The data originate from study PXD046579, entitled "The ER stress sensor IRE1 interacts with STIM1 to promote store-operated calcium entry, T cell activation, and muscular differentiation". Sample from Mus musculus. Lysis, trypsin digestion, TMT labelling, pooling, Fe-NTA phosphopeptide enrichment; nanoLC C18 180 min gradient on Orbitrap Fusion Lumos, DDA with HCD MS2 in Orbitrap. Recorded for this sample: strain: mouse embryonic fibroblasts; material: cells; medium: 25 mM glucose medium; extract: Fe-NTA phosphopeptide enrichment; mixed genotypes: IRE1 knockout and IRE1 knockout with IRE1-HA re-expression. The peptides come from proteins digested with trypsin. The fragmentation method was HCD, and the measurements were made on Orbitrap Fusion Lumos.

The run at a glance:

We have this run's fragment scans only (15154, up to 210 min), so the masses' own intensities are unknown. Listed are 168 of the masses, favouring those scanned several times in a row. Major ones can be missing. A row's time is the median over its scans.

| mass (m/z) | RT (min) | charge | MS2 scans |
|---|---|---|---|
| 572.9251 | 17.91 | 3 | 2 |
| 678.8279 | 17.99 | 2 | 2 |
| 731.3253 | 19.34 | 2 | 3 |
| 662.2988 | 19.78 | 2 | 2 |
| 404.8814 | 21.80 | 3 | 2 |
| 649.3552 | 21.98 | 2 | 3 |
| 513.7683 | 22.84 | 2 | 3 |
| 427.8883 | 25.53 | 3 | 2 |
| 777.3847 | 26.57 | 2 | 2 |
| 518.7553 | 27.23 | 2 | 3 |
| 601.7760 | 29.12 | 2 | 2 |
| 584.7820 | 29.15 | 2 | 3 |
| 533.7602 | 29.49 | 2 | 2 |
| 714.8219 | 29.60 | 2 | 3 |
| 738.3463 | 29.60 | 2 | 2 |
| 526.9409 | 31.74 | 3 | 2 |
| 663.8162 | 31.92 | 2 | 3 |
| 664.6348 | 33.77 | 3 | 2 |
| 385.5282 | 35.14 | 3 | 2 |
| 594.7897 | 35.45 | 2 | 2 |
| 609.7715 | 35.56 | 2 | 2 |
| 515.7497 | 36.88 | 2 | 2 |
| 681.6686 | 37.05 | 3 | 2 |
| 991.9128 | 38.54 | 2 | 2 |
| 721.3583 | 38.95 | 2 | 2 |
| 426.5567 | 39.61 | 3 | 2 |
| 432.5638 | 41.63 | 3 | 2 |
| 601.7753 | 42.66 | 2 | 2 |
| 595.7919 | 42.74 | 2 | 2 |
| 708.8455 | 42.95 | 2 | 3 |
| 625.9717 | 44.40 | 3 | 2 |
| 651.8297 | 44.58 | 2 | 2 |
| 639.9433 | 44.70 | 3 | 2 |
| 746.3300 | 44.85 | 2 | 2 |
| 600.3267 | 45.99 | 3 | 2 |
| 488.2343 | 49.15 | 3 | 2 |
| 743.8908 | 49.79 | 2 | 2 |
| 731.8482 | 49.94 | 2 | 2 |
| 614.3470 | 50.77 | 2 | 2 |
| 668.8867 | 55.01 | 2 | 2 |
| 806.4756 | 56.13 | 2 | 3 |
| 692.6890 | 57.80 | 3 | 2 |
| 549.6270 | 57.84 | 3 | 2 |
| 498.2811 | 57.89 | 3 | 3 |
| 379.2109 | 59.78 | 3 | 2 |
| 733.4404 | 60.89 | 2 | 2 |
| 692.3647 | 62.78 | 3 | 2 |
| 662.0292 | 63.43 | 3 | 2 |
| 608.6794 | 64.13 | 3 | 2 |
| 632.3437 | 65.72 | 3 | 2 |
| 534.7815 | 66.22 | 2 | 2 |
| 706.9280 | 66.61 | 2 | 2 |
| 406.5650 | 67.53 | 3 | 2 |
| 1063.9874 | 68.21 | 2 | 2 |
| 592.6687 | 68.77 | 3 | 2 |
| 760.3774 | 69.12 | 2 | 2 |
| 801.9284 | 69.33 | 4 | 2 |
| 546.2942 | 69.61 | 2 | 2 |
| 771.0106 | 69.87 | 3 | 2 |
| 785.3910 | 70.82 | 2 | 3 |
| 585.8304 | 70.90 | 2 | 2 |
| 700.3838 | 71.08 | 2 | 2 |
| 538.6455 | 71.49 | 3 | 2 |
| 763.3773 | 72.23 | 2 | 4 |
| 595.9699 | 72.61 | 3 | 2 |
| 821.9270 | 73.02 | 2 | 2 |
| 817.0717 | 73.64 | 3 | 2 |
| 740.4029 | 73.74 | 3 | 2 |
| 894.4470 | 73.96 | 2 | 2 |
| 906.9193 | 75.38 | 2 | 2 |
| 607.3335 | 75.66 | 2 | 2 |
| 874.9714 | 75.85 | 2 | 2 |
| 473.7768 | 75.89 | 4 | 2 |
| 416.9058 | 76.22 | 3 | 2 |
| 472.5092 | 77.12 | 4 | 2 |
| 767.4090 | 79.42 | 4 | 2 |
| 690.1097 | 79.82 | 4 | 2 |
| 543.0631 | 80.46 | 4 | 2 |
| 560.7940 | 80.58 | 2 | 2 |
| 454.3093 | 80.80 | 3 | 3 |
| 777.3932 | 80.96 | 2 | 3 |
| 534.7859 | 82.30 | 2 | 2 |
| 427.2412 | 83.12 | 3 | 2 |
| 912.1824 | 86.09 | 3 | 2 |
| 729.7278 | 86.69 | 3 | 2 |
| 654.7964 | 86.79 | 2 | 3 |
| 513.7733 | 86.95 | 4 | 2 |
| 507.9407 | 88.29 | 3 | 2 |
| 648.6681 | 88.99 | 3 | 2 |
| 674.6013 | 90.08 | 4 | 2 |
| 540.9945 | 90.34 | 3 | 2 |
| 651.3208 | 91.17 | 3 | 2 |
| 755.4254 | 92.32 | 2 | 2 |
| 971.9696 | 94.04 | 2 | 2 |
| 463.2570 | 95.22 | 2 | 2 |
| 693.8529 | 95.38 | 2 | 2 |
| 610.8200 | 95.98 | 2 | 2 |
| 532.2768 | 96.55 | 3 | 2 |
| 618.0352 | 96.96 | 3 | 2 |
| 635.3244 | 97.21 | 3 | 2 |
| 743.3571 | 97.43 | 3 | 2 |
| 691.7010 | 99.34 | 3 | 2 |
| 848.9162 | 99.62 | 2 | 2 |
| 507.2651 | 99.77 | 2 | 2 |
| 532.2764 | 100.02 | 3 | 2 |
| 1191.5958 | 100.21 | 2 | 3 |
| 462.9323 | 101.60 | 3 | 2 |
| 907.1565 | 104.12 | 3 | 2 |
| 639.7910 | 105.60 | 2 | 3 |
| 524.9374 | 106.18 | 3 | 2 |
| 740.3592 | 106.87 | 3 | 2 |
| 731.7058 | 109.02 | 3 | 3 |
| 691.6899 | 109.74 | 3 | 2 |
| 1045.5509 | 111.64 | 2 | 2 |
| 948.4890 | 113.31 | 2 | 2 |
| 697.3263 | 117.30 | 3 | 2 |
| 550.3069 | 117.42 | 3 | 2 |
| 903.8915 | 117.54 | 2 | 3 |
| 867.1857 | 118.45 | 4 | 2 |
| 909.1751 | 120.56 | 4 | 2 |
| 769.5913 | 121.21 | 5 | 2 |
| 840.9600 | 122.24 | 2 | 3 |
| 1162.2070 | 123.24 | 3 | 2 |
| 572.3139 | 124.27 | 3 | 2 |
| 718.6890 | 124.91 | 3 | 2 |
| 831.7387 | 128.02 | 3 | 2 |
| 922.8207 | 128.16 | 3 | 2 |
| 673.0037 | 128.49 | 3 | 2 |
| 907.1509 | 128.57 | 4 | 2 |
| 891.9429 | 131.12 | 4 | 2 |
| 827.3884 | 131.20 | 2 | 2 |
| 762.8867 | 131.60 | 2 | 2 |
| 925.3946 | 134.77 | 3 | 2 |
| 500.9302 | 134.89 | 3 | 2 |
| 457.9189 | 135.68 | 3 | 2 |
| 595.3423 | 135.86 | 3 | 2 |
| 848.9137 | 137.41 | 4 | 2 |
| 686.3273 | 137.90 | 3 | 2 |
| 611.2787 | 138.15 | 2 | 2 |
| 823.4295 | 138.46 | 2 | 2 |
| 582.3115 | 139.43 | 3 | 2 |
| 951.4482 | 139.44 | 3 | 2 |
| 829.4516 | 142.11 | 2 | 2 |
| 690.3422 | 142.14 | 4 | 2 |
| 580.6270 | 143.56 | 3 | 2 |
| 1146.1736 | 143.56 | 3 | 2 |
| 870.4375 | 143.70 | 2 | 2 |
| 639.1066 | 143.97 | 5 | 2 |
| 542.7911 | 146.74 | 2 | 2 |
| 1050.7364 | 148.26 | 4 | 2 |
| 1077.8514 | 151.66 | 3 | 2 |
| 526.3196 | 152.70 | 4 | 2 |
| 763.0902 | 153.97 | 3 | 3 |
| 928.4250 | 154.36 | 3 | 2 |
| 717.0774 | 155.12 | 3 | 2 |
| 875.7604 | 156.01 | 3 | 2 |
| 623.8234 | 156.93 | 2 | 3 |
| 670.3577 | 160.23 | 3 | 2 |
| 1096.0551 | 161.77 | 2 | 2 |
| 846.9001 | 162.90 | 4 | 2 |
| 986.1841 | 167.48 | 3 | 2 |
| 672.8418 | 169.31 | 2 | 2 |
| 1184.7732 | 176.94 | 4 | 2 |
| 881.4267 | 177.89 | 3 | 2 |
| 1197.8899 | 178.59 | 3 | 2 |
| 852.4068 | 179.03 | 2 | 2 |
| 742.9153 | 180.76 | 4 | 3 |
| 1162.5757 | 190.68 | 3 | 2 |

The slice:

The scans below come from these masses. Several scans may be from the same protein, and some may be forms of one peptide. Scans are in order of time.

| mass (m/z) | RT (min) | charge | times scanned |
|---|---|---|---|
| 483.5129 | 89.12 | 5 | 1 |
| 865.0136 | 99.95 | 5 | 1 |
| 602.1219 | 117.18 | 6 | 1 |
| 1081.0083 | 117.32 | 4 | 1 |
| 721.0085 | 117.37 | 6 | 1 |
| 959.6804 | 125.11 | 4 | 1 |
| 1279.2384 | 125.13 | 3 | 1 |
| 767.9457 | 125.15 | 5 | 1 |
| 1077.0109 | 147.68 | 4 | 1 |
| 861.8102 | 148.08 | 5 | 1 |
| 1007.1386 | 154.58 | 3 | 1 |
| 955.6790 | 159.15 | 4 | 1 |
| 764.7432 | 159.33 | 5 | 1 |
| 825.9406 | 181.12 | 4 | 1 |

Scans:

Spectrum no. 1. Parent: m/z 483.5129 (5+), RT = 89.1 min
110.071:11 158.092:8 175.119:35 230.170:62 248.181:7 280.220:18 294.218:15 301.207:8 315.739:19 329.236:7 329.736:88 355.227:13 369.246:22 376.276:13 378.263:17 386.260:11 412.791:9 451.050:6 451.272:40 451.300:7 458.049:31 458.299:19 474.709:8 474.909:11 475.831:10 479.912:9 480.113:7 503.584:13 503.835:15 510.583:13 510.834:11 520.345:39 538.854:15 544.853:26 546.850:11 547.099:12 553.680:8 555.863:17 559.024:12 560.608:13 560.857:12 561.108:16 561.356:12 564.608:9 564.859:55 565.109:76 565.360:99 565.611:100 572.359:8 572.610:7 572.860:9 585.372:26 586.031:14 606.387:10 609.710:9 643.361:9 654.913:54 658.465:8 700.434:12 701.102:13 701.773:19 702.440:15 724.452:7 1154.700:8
Annotated peaks:
y1 +R	175.119
y5	585.372
y7^2 +PK[TMT6plex]	520.345
y8^2 +A	555.863
y9^2 +T	606.387
y10^2 +P	654.913
y13^3 +PPR	553.680
y14^3 +P	586.031
y15^3 +A	609.710
b1^2 +[TMT6plex]-K[TMT6plex]	294.218
b2 +A	658.465
b2^2	329.736
b3^2 +P	378.263
b6^3 +PPR	369.246
y1-NH3	158.092
y11-NH3^2	724.452
b6-NH3^2	544.853
precursor-H2O^5	479.912
precursor-NH3^5	480.113
whole tag	230.170
Call: [TMT6plex]-K[TMT6plex]APPPRPTAPK[TMT6plex]PLLSR
Chance of being right: 0.99
From: Tyrosine-protein phosphatase non-receptor type 23 (Ptpn23, Q6PB44)

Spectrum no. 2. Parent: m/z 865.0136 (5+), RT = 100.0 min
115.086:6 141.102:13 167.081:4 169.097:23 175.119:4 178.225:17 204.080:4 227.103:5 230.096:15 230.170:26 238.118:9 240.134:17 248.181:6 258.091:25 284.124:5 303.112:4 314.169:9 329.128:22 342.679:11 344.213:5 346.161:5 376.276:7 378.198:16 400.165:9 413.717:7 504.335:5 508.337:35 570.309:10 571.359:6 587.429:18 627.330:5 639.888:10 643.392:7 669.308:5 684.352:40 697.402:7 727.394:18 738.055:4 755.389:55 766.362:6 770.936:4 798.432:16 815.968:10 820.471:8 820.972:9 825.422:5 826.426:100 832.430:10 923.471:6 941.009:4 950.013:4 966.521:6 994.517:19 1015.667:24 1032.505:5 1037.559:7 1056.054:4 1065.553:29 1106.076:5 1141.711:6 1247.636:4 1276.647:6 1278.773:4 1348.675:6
Annotated peaks:
y1 +K[TMT6plex]	376.276
y2 +Q	504.335
y5 +PGK[TMT6plex]	1015.667
y5^2	508.337
b2 +[TMT6plex]-GG	344.213
b4 +PE	570.309
b5 +G	627.330
b6 +G	684.352
b7 +A	755.389
b8 +A	826.426
b9 +P	923.471
b10 +A	994.517
b11 +A	1065.553
y7-H3PO4	1141.711
y7-H3PO4^2	571.359
y8-H3PO4	1278.773
y8-H3PO4^2	639.888
y9-H3PO4^2	697.402
y10-H3PO4^2	770.936
y11-H3PO4^2	820.471
a7	727.394
a8	798.432
a10	966.521
a11	1037.559
internal AP-CO	141.102
internal AP	169.097
internal PE	227.103
internal PC[Carbamidomethyl]-CO	230.096
internal AAP	240.134
internal PC[Carbamidomethyl]	258.091
internal GPE	284.124
internal C[Carbamidomethyl]AA	303.112
internal APC[Carbamidomethyl]	329.128
internal FDH	400.165
whole tag	230.170
y11-H3PO4^2 isotope	820.972
Call: [TMT6plex]-GGPEGGAAPAAPC[Carbamidomethyl]AAGSGPADTEM[Oxidation]EEVFDHGS[Phospho]PGK[TMT6plex]QK[TMT6plex]
Chance of being right: 0.90
From: SWI/SNF-related matrix-associated actin-dependent regulator of chromatin subfamily A member 5 (Smarca5, Q91ZW3)

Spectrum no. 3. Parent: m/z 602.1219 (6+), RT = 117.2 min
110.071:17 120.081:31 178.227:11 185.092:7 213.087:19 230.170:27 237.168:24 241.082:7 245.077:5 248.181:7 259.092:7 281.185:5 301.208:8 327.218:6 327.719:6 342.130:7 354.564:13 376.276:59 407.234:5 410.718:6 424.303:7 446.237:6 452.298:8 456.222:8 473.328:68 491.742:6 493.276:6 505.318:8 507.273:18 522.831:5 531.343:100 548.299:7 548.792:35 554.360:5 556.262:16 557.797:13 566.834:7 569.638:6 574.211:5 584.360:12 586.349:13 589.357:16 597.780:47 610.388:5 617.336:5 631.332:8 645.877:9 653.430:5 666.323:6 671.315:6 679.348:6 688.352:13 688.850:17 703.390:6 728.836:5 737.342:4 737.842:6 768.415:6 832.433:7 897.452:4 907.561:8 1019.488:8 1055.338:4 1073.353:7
Annotated peaks:
y1 +K[TMT6plex]	376.276
y2 +P	473.328
y2^2	237.168
y3 +H	610.388
y7^2	531.343
y7^3	354.564
y9^2 +ND	645.877
y10^2 +D	703.390
y12^2 +EE	832.433
b5^2	456.222
b6^2 +A	491.742
b7^2 +E	556.262
b10^2 +TFN	737.342
y7-NH3^2	522.831
b3-H3PO4	554.360
b4-H3PO4	653.430
b4-H3PO4^2	327.218
b5-H3PO4^2	407.234
b7-H3PO4^2	507.273
b8-H3PO4^2	557.797
b8-H2O^2	597.780
b9-H3PO4^2	631.332
b9-H2O^2	671.315
b10-H3PO4^2	688.352
internal PD-CO	185.092
internal PD	213.087
internal EE-H2O	241.082
internal DE	245.077
internal EE	259.092
internal PDE	342.130
internal PRVV	452.298
internal PRVVH	589.357
H immonium	110.071
F immonium	120.081
whole tag	230.170
b4-H3PO4^2 isotope	327.719
b10-H3PO4^2 isotope	688.850
b10^2 isotope	737.842
Call: [TMT6plex]-RVS[Phospho]VC[Carbamidomethyl]AETFNPDEEEEDNDPRVVHPK[TMT6plex] isolated at M+1
Chance of being right: 0.90

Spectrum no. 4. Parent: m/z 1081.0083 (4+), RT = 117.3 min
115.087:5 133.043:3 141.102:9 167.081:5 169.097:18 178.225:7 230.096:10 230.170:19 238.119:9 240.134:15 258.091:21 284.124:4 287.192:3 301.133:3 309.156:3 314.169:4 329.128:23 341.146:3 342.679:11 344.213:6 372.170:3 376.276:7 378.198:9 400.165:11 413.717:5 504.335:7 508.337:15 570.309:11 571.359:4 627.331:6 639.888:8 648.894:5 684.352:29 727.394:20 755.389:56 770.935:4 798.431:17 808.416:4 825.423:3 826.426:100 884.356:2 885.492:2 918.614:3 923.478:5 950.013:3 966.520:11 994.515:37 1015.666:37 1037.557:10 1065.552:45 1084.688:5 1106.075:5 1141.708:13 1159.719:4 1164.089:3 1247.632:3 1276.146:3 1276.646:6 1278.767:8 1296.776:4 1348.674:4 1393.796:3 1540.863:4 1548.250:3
Same neutral mass as scan 2, at another charge, but 17 min later. Shared peaks include scan 2's b8, b9, b10, b11, y1, y2, y5 and y5^2.
Annotated peaks:
y1 +K[TMT6plex]	376.276
y2 +Q	504.335
y4 +GK[TMT6plex]	918.614
y5 +P	1015.666
y5^2	508.337
b1 +[TMT6plex]-G	287.192
b2 +G	344.213
b4 +PE	570.309
b5 +G	627.331
b6 +G	684.352
b7 +A	755.389
b8 +A	826.426
b9 +P	923.478
b10 +A	994.515
b11 +A	1065.552
y6-H3PO4	1084.688
y7-H3PO4	1141.708
y7-H3PO4^2	571.359
y8-H3PO4	1278.767
y8-H3PO4^2	639.888
y9-H3PO4	1393.796
y10-H3PO4	1540.863
y10-H3PO4^2	770.935
b8-H2O	808.416
a7	727.394
a8	798.431
a10	966.520
a11	1037.557
internal AP-CO	141.102
internal AP	169.097
internal PC[Carbamidomethyl]-CO	230.096
internal AAP	240.134
internal PC[Carbamidomethyl]	258.091
internal GPE	284.124
internal APC[Carbamidomethyl]	329.128
internal GPEG	341.146
internal FDH	400.165
C(cam) immonium	133.043
whole tag	230.170
Call: [TMT6plex]-GGPEGGAAPAAPC[Carbamidomethyl]AAGSGPADTEM[Oxidation]EEVFDHGS[Phospho]PGK[TMT6plex]QK[TMT6plex]
Chance of being right: 0.99
From: SWI/SNF-related matrix-associated actin-dependent regulator of chromatin subfamily A member 5 (Smarca5, Q91ZW3)

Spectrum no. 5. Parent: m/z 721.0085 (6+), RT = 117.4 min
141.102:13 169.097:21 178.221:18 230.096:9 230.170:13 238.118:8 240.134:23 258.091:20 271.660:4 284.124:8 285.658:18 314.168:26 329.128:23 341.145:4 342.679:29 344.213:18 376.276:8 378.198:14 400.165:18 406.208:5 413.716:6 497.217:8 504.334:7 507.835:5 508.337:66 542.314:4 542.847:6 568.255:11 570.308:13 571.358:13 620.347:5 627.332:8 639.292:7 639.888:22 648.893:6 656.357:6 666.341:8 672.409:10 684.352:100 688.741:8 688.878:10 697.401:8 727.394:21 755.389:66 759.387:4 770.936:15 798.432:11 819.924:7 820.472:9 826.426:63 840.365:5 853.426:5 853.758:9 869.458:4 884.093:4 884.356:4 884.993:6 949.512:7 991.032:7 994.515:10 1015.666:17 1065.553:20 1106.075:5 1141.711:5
The same neutral mass as scan 4, at another charge and at about the same time. The peaks in common include that scan's b7, b8, b10, b11, y1, y2, y5 and y5^2.
Annotated peaks:
y1 +K[TMT6plex]	376.276
y2 +Q	504.334
y5 +PGK[TMT6plex]	1015.666
y5^2	508.337
y7^2 +GS[Phospho]	620.347
y8^2 +H	688.878
y10^2 +FD	819.924
y11^2 +V	869.458
b2 +[TMT6plex]-GG	344.213
b4 +PE	570.308
b5 +G	627.332
b6 +G	684.352
b7 +A	755.389
b8 +A	826.426
b10 +PA	994.515
b11 +A	1065.553
y6-H3PO4^2	542.847
y7-H3PO4	1141.711
y7-H3PO4^2	571.358
y8-H3PO4^2	639.888
y9-H3PO4^2	697.401
y10-H3PO4^2	770.936
y11-H3PO4^2	820.472
y12-H3PO4^2	884.993
y13-H3PO4^2	949.512
b6-H2O	666.341
a4	542.314
a6	656.357
a7	727.394
a8	798.432
internal AP-CO	141.102
internal AP	169.097
internal PC[Carbamidomethyl]-CO	230.096
internal AAP	240.134
internal PC[Carbamidomethyl]	258.091
internal GPE	284.124
internal APC[Carbamidomethyl]	329.128
internal GPEG	341.145
internal FDH	400.165
internal PAAPC[Carbamidomethyl]	497.217
internal PAAPC[Carbamidomethyl]A	568.255
whole tag	230.170
Call: [TMT6plex]-GGPEGGAAPAAPC[Carbamidomethyl]AAGSGPADTEM[Oxidation]EEVFDHGS[Phospho]PGK[TMT6plex]QK[TMT6plex]
Chance of being right: 0.99
From: SWI/SNF-related matrix-associated actin-dependent regulator of chromatin subfamily A member 5 (Smarca5, Q91ZW3)

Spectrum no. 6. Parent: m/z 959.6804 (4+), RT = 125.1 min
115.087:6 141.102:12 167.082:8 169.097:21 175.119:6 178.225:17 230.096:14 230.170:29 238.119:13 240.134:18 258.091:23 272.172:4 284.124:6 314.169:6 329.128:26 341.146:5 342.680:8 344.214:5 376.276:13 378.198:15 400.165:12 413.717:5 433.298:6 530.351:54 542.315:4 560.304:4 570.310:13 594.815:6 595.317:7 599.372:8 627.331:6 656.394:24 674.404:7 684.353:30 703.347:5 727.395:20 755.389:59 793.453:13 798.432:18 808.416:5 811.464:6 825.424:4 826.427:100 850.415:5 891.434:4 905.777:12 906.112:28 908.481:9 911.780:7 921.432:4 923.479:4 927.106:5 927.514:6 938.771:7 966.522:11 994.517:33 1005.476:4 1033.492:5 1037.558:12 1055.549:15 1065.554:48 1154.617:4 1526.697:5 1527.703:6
Compared with scan 4, this peptide measures about 485.31 Da lighter. The peaks in common include that scan's b5, b6, b7, b8, b9, b10, b11 and y1. Shifted by that mass: scan 4's y4 to 433.298 (y2 here), y5 to 530.351 (y3 here).
Annotated peaks:
y1 +K[TMT6plex]	376.276
y2 +G	433.298
y3 +P	530.351
y6 +HGS[Phospho]	891.434
b2 +[TMT6plex]-GG	344.214
b4 +PE	570.310
b5 +G	627.331
b6 +G	684.353
b7 +A	755.389
b8 +A	826.427
b9 +P	923.479
b10 +A	994.517
b11 +A	1065.554
y4-H3PO4	599.372
y5-H3PO4	656.394
y6-H3PO4	793.453
y7-H3PO4	908.481
y8-H3PO4	1055.549
y9-H3PO4	1154.617
y29-H3PO4^2	1527.703
b8-H2O	808.416
a4	542.315
a7	727.395
a8	798.432
a10	966.522
a11	1037.558
internal AP-CO	141.102
internal AP	169.097
internal PC[Carbamidomethyl]-CO	230.096
internal AAP	240.134
internal PC[Carbamidomethyl]	258.091
internal GPE	284.124
internal APC[Carbamidomethyl]	329.128
internal GPEG	341.146
internal FDH	400.165
whole tag	230.170
Call: [TMT6plex]-GGPEGGAAPAAPC[Carbamidomethyl]AAGSGPADTEM[Oxidation]EEVFDHGS[Phospho]PGK[TMT6plex]
Chance of being right: 0.99
From: SWI/SNF-related matrix-associated actin-dependent regulator of chromatin subfamily A member 5 (Smarca5, Q91ZW3)

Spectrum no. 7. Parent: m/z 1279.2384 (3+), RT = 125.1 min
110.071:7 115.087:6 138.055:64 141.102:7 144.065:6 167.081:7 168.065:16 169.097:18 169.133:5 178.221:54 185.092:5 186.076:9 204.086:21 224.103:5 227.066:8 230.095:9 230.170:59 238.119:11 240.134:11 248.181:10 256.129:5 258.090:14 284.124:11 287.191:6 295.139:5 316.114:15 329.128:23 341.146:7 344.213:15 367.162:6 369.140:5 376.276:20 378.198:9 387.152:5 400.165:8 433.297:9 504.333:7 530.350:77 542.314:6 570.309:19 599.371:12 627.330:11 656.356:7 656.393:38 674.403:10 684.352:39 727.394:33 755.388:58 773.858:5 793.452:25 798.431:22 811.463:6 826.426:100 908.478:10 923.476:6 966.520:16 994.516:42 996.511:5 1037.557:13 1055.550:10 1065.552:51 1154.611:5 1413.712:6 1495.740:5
The same neutral mass as scan 6, at another charge and at about the same time. Shared peaks include scan 6's b7, b8, b9, b10, b11, y1, y2 and y3.
Annotated peaks:
y1 +K[TMT6plex]	376.276
y2 +G	433.297
y3 +P	530.350
b1 +[TMT6plex]-G	287.191
b2 +G	344.213
b4 +PE	570.309
b5 +G	627.330
b6 +G	684.352
b7 +A	755.388
b8 +A	826.426
b9 +P	923.476
b10 +A	994.516
b11 +A	1065.552
y4-H3PO4	599.371
y5-H3PO4	656.393
y6-H3PO4	793.452
y7-H3PO4	908.478
y8-H3PO4	1055.550
y9-H3PO4	1154.611
a4	542.314
a6	656.356
a7	727.394
a8	798.431
a10	966.520
a11	1037.557
internal AP-CO	141.102
internal AP	169.097
internal PC[Carbamidomethyl]-CO	230.095
internal AAP	240.134
internal PC[Carbamidomethyl]	258.090
internal GPE	284.124
internal APC[Carbamidomethyl]	329.128
internal GPEG	341.146
internal FDH	400.165
H immonium	110.071
whole tag	230.170
Call: [TMT6plex]-GGPEGGAAPAAPC[Carbamidomethyl]AAGSGPADTEM[Oxidation]EEVFDHGS[Phospho]PGK[TMT6plex]
Chance of being right: 0.99
From: SWI/SNF-related matrix-associated actin-dependent regulator of chromatin subfamily A member 5 (Smarca5, Q91ZW3)

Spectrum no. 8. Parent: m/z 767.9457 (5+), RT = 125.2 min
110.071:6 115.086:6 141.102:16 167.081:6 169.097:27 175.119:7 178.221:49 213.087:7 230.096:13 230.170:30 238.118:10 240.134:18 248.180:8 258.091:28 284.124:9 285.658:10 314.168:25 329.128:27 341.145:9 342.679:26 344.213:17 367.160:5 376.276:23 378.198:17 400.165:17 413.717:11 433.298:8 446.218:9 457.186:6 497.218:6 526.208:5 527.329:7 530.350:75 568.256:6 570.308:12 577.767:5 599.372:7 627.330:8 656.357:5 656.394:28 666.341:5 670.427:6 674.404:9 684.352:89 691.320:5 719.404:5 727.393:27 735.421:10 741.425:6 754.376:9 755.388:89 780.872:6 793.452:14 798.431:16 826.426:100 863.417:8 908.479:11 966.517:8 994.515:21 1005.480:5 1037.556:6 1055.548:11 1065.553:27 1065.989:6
The same neutral mass as scan 6, in a different charge state and at about the same time. The peaks in common include that scan's b6, b7, b8, b10, b11, y1, y2 and y3.
Annotated peaks:
y1 +K[TMT6plex]	376.276
y2 +G	433.298
y3 +P	530.350
y5 +GS[Phospho]	754.376
y6^2 +H	446.218
y10^2	691.320
b2 +[TMT6plex]-GG	344.213
b4 +PE	570.308
b5 +G	627.330
b6 +G	684.352
b7 +A	755.388
b8 +A	826.426
b10 +PA	994.515
b11 +A	1065.553
y4-H3PO4	599.372
y5-H3PO4	656.394
y6-H3PO4	793.452
y7-H3PO4	908.479
y8-H3PO4	1055.548
y8-H2O^2	568.256
b6-H2O	666.341
a6	656.357
a7	727.393
a8	798.431
a10	966.517
a11	1037.556
internal AP-CO	141.102
internal AP	169.097
internal PC[Carbamidomethyl]-CO	230.096
internal AAP	240.134
internal PC[Carbamidomethyl]	258.091
internal GPE	284.124
internal APC[Carbamidomethyl]	329.128
internal GPEG	341.145
internal FDH	400.165
internal FDHG	457.186
internal PAAPC[Carbamidomethyl]	497.218
H immonium	110.071
whole tag	230.170
Call: [TMT6plex]-GGPEGGAAPAAPC[Carbamidomethyl]AAGSGPADTEM[Oxidation]EEVFDHGS[Phospho]PGK[TMT6plex]
Chance of being right: 0.99
From: SWI/SNF-related matrix-associated actin-dependent regulator of chromatin subfamily A member 5 (Smarca5, Q91ZW3)

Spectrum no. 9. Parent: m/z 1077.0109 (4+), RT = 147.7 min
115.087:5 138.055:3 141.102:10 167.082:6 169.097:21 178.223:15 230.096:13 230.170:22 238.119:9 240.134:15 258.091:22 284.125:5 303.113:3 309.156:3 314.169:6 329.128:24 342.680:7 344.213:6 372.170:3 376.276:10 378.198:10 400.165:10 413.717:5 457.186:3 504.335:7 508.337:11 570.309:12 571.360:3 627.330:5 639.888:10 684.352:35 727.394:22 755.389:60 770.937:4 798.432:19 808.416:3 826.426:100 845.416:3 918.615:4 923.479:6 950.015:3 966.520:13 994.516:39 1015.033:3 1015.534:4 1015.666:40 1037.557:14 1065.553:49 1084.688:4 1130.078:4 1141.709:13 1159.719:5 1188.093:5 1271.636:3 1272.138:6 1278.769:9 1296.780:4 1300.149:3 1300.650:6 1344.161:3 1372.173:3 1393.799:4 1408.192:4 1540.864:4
Compared with scan 4, the neutral mass is about 15.99 Da lighter. The peaks in common include that scan's b9, b10, b11, y1, y2, y4, y5 and y5^2.
Annotated peaks:
y1 +K[TMT6plex]	376.276
y2 +Q	504.335
y4 +GK[TMT6plex]	918.615
y5 +P	1015.666
y5^2	508.337
b2 +[TMT6plex]-GG	344.213
b4 +PE	570.309
b5 +G	627.330
b6 +G	684.352
b7 +A	755.389
b8 +A	826.426
b9 +P	923.479
b10 +A	994.516
b11 +A	1065.553
y6-H3PO4	1084.688
y7-H3PO4	1141.709
y7-H3PO4^2	571.360
y8-H3PO4	1278.769
y8-H3PO4^2	639.888
y9-H3PO4	1393.799
y10-H3PO4	1540.864
y10-H3PO4^2	770.937
y14-H3PO4^2	1015.033
y16-H3PO4^2	1130.078
y19-H3PO4^2	1271.636
y20-H3PO4^2	1300.149
y22-H3PO4^2	1372.173
b8-H2O	808.416
a7	727.394
a8	798.432
a10	966.520
a11	1037.557
internal AP-CO	141.102
internal AP	169.097
internal PC[Carbamidomethyl]-CO	230.096
internal AAP	240.134
internal PC[Carbamidomethyl]	258.091
internal GPE	284.125
internal C[Carbamidomethyl]AA	303.113
internal APC[Carbamidomethyl]	329.128
internal FDH	400.165
internal FDHG	457.186
whole tag	230.170
y14-H3PO4^2 isotope	1015.534
y19-H3PO4^2 isotope	1272.138
y20-H3PO4^2 isotope	1300.650
Call: [TMT6plex]-GGPEGGAAPAAPC[Carbamidomethyl]AAGSGPADTEMEEVFDHGS[Phospho]PGK[TMT6plex]QK[TMT6plex]
Chance of being right: 0.99
From: SWI/SNF-related matrix-associated actin-dependent regulator of chromatin subfamily A member 5 (Smarca5, Q91ZW3)

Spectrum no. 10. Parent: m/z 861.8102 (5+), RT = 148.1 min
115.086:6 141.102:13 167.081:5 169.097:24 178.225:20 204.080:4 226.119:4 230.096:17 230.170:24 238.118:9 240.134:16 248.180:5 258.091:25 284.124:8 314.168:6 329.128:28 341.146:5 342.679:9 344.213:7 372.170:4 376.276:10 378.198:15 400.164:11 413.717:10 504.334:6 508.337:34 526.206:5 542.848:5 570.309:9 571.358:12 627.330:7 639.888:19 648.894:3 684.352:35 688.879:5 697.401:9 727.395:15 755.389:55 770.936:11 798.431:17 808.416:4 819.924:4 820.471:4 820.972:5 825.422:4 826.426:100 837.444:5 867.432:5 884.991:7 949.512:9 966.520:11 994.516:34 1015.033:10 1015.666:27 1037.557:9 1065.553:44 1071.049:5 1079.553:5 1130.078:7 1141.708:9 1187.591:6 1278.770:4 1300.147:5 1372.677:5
The same neutral mass as scan 9, in a different charge state and at about the same time. The peaks in common include scan 9's b7, b8, b10, b11, y1, y2, y5 and y5^2.
Annotated peaks:
y1 +K[TMT6plex]	376.276
y2 +Q	504.334
y5 +PGK[TMT6plex]	1015.666
y5^2	508.337
y8^2 +HGS[Phospho]	688.879
y10^2 +FD	819.924
b2 +[TMT6plex]-GG	344.213
b4 +PE	570.309
b5 +G	627.330
b6 +G	684.352
b7 +A	755.389
b8 +A	826.426
b10 +PA	994.516
b11 +A	1065.553
y6-H3PO4^2	542.848
y7-H3PO4	1141.708
y7-H3PO4^2	571.358
y8-H3PO4	1278.770
y8-H3PO4^2	639.888
y9-H3PO4^2	697.401
y10-H3PO4^2	770.936
y11-H3PO4^2	820.471
y12-H3PO4^2	884.991
y13-H3PO4^2	949.512
y14-H3PO4^2	1015.033
y15-H3PO4^2	1079.553
y16-H3PO4^2	1130.078
y17-H3PO4^2	1187.591
y20-H3PO4^2	1300.147
b8-H2O	808.416
a7	727.395
a8	798.431
a10	966.520
a11	1037.557
internal AP-CO	141.102
internal AP	169.097
internal GPA	226.119
internal PC[Carbamidomethyl]-CO	230.096
internal AAP	240.134
internal PC[Carbamidomethyl]	258.091
internal GPE	284.124
internal APC[Carbamidomethyl]	329.128
internal GPEG	341.146
internal FDH	400.164
whole tag	230.170
y11-H3PO4^2 isotope	820.972
Call: [TMT6plex]-GGPEGGAAPAAPC[Carbamidomethyl]AAGSGPADTEMEEVFDHGS[Phospho]PGK[TMT6plex]QK[TMT6plex]
Chance of being right: 0.99
From: SWI/SNF-related matrix-associated actin-dependent regulator of chromatin subfamily A member 5 (Smarca5, Q91ZW3)

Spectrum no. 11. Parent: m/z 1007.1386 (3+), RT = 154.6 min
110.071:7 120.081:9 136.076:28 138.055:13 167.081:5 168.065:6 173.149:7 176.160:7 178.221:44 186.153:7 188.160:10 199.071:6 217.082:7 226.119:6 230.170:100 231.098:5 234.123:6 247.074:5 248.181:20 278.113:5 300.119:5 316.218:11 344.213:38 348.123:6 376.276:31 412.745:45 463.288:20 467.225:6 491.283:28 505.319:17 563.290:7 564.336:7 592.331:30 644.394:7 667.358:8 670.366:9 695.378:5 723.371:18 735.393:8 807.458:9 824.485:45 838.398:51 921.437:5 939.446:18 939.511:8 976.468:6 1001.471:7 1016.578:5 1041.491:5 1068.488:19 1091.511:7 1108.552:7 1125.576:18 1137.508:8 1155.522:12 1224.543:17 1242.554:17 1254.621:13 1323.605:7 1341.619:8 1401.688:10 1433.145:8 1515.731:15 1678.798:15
Annotated peaks:
y1 +K[TMT6plex]	376.276
y2 +E	505.319
y4 +YR	824.485
y4^2	412.745
y5 +D	939.511
y7 +GE	1125.576
y7^2	563.290
y8 +E	1254.621
y9 +F	1401.688
y10 +N	1515.731
y11 +Y	1678.798
y14^2 +SSV	976.468
y16^2 +TE	1091.511
b1 +[TMT6plex]-N	344.213
b2 +F	491.283
b3 +T	592.331
b4 +M	723.371
b5 +D	838.398
b6 +T	939.446
b7 +E	1068.488
b8 +S	1155.522
b9 +S	1242.554
b10 +V	1341.619
y3-NH3	644.394
y4-NH3	807.458
y7-NH3	1108.552
b6-H2O	921.437
b8-H2O	1137.508
b9-H2O	1224.543
b10-H2O	1323.605
a1	316.218
a2	463.288
a3	564.336
a4	695.378
precursor-NH3^3	1001.471
internal DT-H2O	199.071
internal DT	217.082
internal TE	231.098
internal MD	247.074
internal YN	278.113
internal TMD	348.123
F immonium	120.081
Y immonium	136.076
whole tag	230.170
Call: [TMT6plex]-NFTMDTESSVYNFEGEDYREK[TMT6plex]
Chance of being right: 0.99
From: SWI/SNF-related matrix-associated actin-dependent regulator of chromatin subfamily A member 5 (Smarca5, Q91ZW3)

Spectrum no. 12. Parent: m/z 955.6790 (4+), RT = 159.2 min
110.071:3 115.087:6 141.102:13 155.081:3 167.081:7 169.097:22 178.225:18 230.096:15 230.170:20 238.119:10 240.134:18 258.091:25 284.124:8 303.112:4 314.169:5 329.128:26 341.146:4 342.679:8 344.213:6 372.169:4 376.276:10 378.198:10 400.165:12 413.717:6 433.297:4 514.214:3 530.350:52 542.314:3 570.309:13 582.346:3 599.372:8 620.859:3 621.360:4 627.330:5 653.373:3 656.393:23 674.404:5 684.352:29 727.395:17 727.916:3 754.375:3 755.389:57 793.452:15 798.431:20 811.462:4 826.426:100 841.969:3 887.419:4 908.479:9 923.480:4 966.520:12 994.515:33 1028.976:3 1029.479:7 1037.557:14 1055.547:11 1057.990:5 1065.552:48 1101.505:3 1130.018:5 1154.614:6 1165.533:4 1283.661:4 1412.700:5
Relative to scan 8, the neutral mass is about 16.01 Da lighter. Shared peaks include that scan's b7, b8, b10, b11, y1, y2, y3 and y5.
Annotated peaks:
y1 +K[TMT6plex]	376.276
y2 +G	433.297
y3 +P	530.350
y5 +GS[Phospho]	754.375
b2 +[TMT6plex]-GG	344.213
b4 +PE	570.309
b5 +G	627.330
b6 +G	684.352
b7 +A	755.389
b8 +A	826.426
b9 +P	923.480
b10 +A	994.515
b11 +A	1065.552
y4-H3PO4	599.372
y5-H3PO4	656.393
y6-H3PO4	793.452
y7-H3PO4	908.479
y8-H3PO4	1055.547
y9-H3PO4	1154.614
y10-H3PO4	1283.661
y11-H3PO4	1412.700
y14-H3PO4^2	887.419
y17-H3PO4^2	1028.976
a4	542.314
a7	727.395
a8	798.431
a10	966.520
a11	1037.557
internal AP-CO	141.102
internal GP	155.081
internal AP	169.097
internal PC[Carbamidomethyl]-CO	230.096
internal AAP	240.134
internal PC[Carbamidomethyl]	258.091
internal GPE	284.124
internal C[Carbamidomethyl]AA	303.112
internal APC[Carbamidomethyl]	329.128
internal GPEG	341.146
internal FDH	400.165
internal PADTE	514.214
H immonium	110.071
whole tag	230.170
y17-H3PO4^2 isotope	1029.479
Call: [TMT6plex]-GGPEGGAAPAAPC[Carbamidomethyl]AAGSGPADTEMEEVFDHGS[Phospho]PGK[TMT6plex]
Chance of being right: 0.99
From: SWI/SNF-related matrix-associated actin-dependent regulator of chromatin subfamily A member 5 (Smarca5, Q91ZW3)

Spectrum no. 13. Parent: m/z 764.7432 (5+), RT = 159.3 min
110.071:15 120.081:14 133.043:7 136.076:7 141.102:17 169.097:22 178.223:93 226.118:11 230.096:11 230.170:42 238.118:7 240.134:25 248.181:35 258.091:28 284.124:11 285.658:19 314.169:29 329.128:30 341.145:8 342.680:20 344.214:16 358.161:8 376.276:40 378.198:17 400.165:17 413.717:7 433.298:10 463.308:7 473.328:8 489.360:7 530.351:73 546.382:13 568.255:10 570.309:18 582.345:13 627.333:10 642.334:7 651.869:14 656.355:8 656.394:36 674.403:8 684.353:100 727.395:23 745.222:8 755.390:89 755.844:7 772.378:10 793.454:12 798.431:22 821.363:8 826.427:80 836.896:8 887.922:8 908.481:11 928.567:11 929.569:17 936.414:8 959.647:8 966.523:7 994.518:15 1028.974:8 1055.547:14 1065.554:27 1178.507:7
The same neutral mass as scan 12, in a different charge state and at about the same time. The peaks in common include scan 12's b6, b7, b8, b10, b11, y1, y2 and y3.
Annotated peaks:
y1 +K[TMT6plex]	376.276
y2 +G	433.298
y3 +P	530.351
y11^2	755.844
y12^2 +M	821.363
y14^2 +TE	936.414
y20^2	1178.507
b2 +[TMT6plex]-GG	344.214
b4 +PE	570.309
b5 +G	627.333
b6 +G	684.353
b7 +A	755.390
b8 +A	826.427
b10 +PA	994.518
b11 +A	1065.554
y5-H3PO4	656.394
y6-H3PO4	793.454
y7-H3PO4	908.481
y8-H3PO4	1055.547
y8-H2O^2	568.255
y10-H3PO4^2	642.334
y12-H3PO4^2	772.378
y13-H3PO4^2	836.896
y17-H3PO4^2	1028.974
a6	656.355
a7	727.395
a8	798.431
a10	966.523
internal AP-CO	141.102
internal AP	169.097
internal GPA	226.118
internal PC[Carbamidomethyl]-CO	230.096
internal AAP	240.134
internal PC[Carbamidomethyl]	258.091
internal GPE	284.124
internal APC[Carbamidomethyl]	329.128
internal GPEG	341.145
internal EEV	358.161
internal FDH	400.165
H immonium	110.071
F immonium	120.081
C(cam) immonium	133.043
whole tag	230.170
Call: [TMT6plex]-GGPEGGAAPAAPC[Carbamidomethyl]AAGSGPADTEMEEVFDHGS[Phospho]PGK[TMT6plex]
Chance of being right: 0.99
From: SWI/SNF-related matrix-associated actin-dependent regulator of chromatin subfamily A member 5 (Smarca5, Q91ZW3)

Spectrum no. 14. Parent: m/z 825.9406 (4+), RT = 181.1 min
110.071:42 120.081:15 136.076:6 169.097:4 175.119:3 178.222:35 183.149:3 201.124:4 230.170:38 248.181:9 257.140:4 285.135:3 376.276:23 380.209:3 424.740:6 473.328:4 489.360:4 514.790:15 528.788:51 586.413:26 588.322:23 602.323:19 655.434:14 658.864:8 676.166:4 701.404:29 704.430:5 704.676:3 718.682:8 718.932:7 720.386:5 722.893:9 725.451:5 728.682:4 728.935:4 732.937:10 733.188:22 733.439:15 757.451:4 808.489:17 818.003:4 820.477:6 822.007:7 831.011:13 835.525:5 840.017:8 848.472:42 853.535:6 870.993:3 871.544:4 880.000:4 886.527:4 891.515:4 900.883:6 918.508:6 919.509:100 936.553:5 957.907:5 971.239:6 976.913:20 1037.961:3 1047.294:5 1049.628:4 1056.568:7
Annotated peaks:
y1 +K[TMT6plex]	376.276
y2 +L	489.360
y3 +P	586.413
b3 +[TMT6plex]-QTE	588.322
b4 +L	701.404
b5 +F	848.472
b6 +A	919.509
b7 +H	1056.568
b7^2	528.788
b8^2 +F	602.323
b9^2 +I	658.864
b10^2 +Q	722.893
y4-H3PO4	655.434
y6-H3PO4	853.535
y12-H3PO4^2	880.000
a5	820.477
a6	891.515
internal PA	169.097
internal HF-CO	257.140
internal HF	285.135
internal PAAQK[TMT6plex]	725.451
H immonium	110.071
F immonium	120.081
whole tag	230.170
Call: [TMT6plex]-QTELFAHFIQPAAQK[TMT6plex]T[Phospho]PTS[Phospho]PLK[TMT6plex]
Chance of being right: 0.95
From: SWI/SNF-related matrix-associated actin-dependent regulator of chromatin subfamily A member 5 (Smarca5, Q91ZW3)

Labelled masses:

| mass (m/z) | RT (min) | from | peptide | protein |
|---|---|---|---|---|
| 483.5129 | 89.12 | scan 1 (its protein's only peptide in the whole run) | [TMT6plex]-K[TMT6plex]APPPRPTAPK[TMT6plex]PLLSR | Ptpn23 (rests on one peptide) |
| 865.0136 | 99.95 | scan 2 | [TMT6plex]-GGPEGGAAPAAPC[Carbamidomethyl]AAGSGPADTEM[Oxidation]EEVFDHGS[Phospho]PGK[TMT6plex]QK[TMT6plex] | Smarca5 |
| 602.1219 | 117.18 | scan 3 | [TMT6plex]-RVS[Phospho]VC[Carbamidomethyl]AETFNPDEEEEDNDPRVVHPK[TMT6plex] isolated at M+1 | - |
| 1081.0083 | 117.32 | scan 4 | [TMT6plex]-GGPEGGAAPAAPC[Carbamidomethyl]AAGSGPADTEM[Oxidation]EEVFDHGS[Phospho]PGK[TMT6plex]QK[TMT6plex] | Smarca5 |
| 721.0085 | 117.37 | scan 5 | [TMT6plex]-GGPEGGAAPAAPC[Carbamidomethyl]AAGSGPADTEM[Oxidation]EEVFDHGS[Phospho]PGK[TMT6plex]QK[TMT6plex] | Smarca5 |
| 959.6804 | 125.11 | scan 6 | [TMT6plex]-GGPEGGAAPAAPC[Carbamidomethyl]AAGSGPADTEM[Oxidation]EEVFDHGS[Phospho]PGK[TMT6plex] | Smarca5 |
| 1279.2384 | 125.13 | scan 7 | [TMT6plex]-GGPEGGAAPAAPC[Carbamidomethyl]AAGSGPADTEM[Oxidation]EEVFDHGS[Phospho]PGK[TMT6plex] | Smarca5 |
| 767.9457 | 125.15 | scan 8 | [TMT6plex]-GGPEGGAAPAAPC[Carbamidomethyl]AAGSGPADTEM[Oxidation]EEVFDHGS[Phospho]PGK[TMT6plex] | Smarca5 |
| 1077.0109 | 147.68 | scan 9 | [TMT6plex]-GGPEGGAAPAAPC[Carbamidomethyl]AAGSGPADTEMEEVFDHGS[Phospho]PGK[TMT6plex]QK[TMT6plex] | Smarca5 |
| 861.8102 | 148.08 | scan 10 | [TMT6plex]-GGPEGGAAPAAPC[Carbamidomethyl]AAGSGPADTEMEEVFDHGS[Phospho]PGK[TMT6plex]QK[TMT6plex] | Smarca5 |
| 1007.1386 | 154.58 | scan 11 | [TMT6plex]-NFTMDTESSVYNFEGEDYREK[TMT6plex] | Smarca5 |
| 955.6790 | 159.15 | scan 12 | [TMT6plex]-GGPEGGAAPAAPC[Carbamidomethyl]AAGSGPADTEMEEVFDHGS[Phospho]PGK[TMT6plex] | Smarca5 |
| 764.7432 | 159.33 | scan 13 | [TMT6plex]-GGPEGGAAPAAPC[Carbamidomethyl]AAGSGPADTEMEEVFDHGS[Phospho]PGK[TMT6plex] | Smarca5 |
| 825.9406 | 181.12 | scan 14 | [TMT6plex]-QTELFAHFIQPAAQK[TMT6plex]T[Phospho]PTS[Phospho]PLK[TMT6plex] | Smarca5 |

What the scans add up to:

- Scans 2, 4, 5, 6, 7, 8, 9, 10, 11, 12, 13 and 14: 4 peptides of SWI/SNF-related matrix-associated actin-dependent regulator of chromatin subfamily A member 5 (Smarca5, Q91ZW3). These scans cover residues 34-70, 97-118 and 701-721 of its 1051 residues.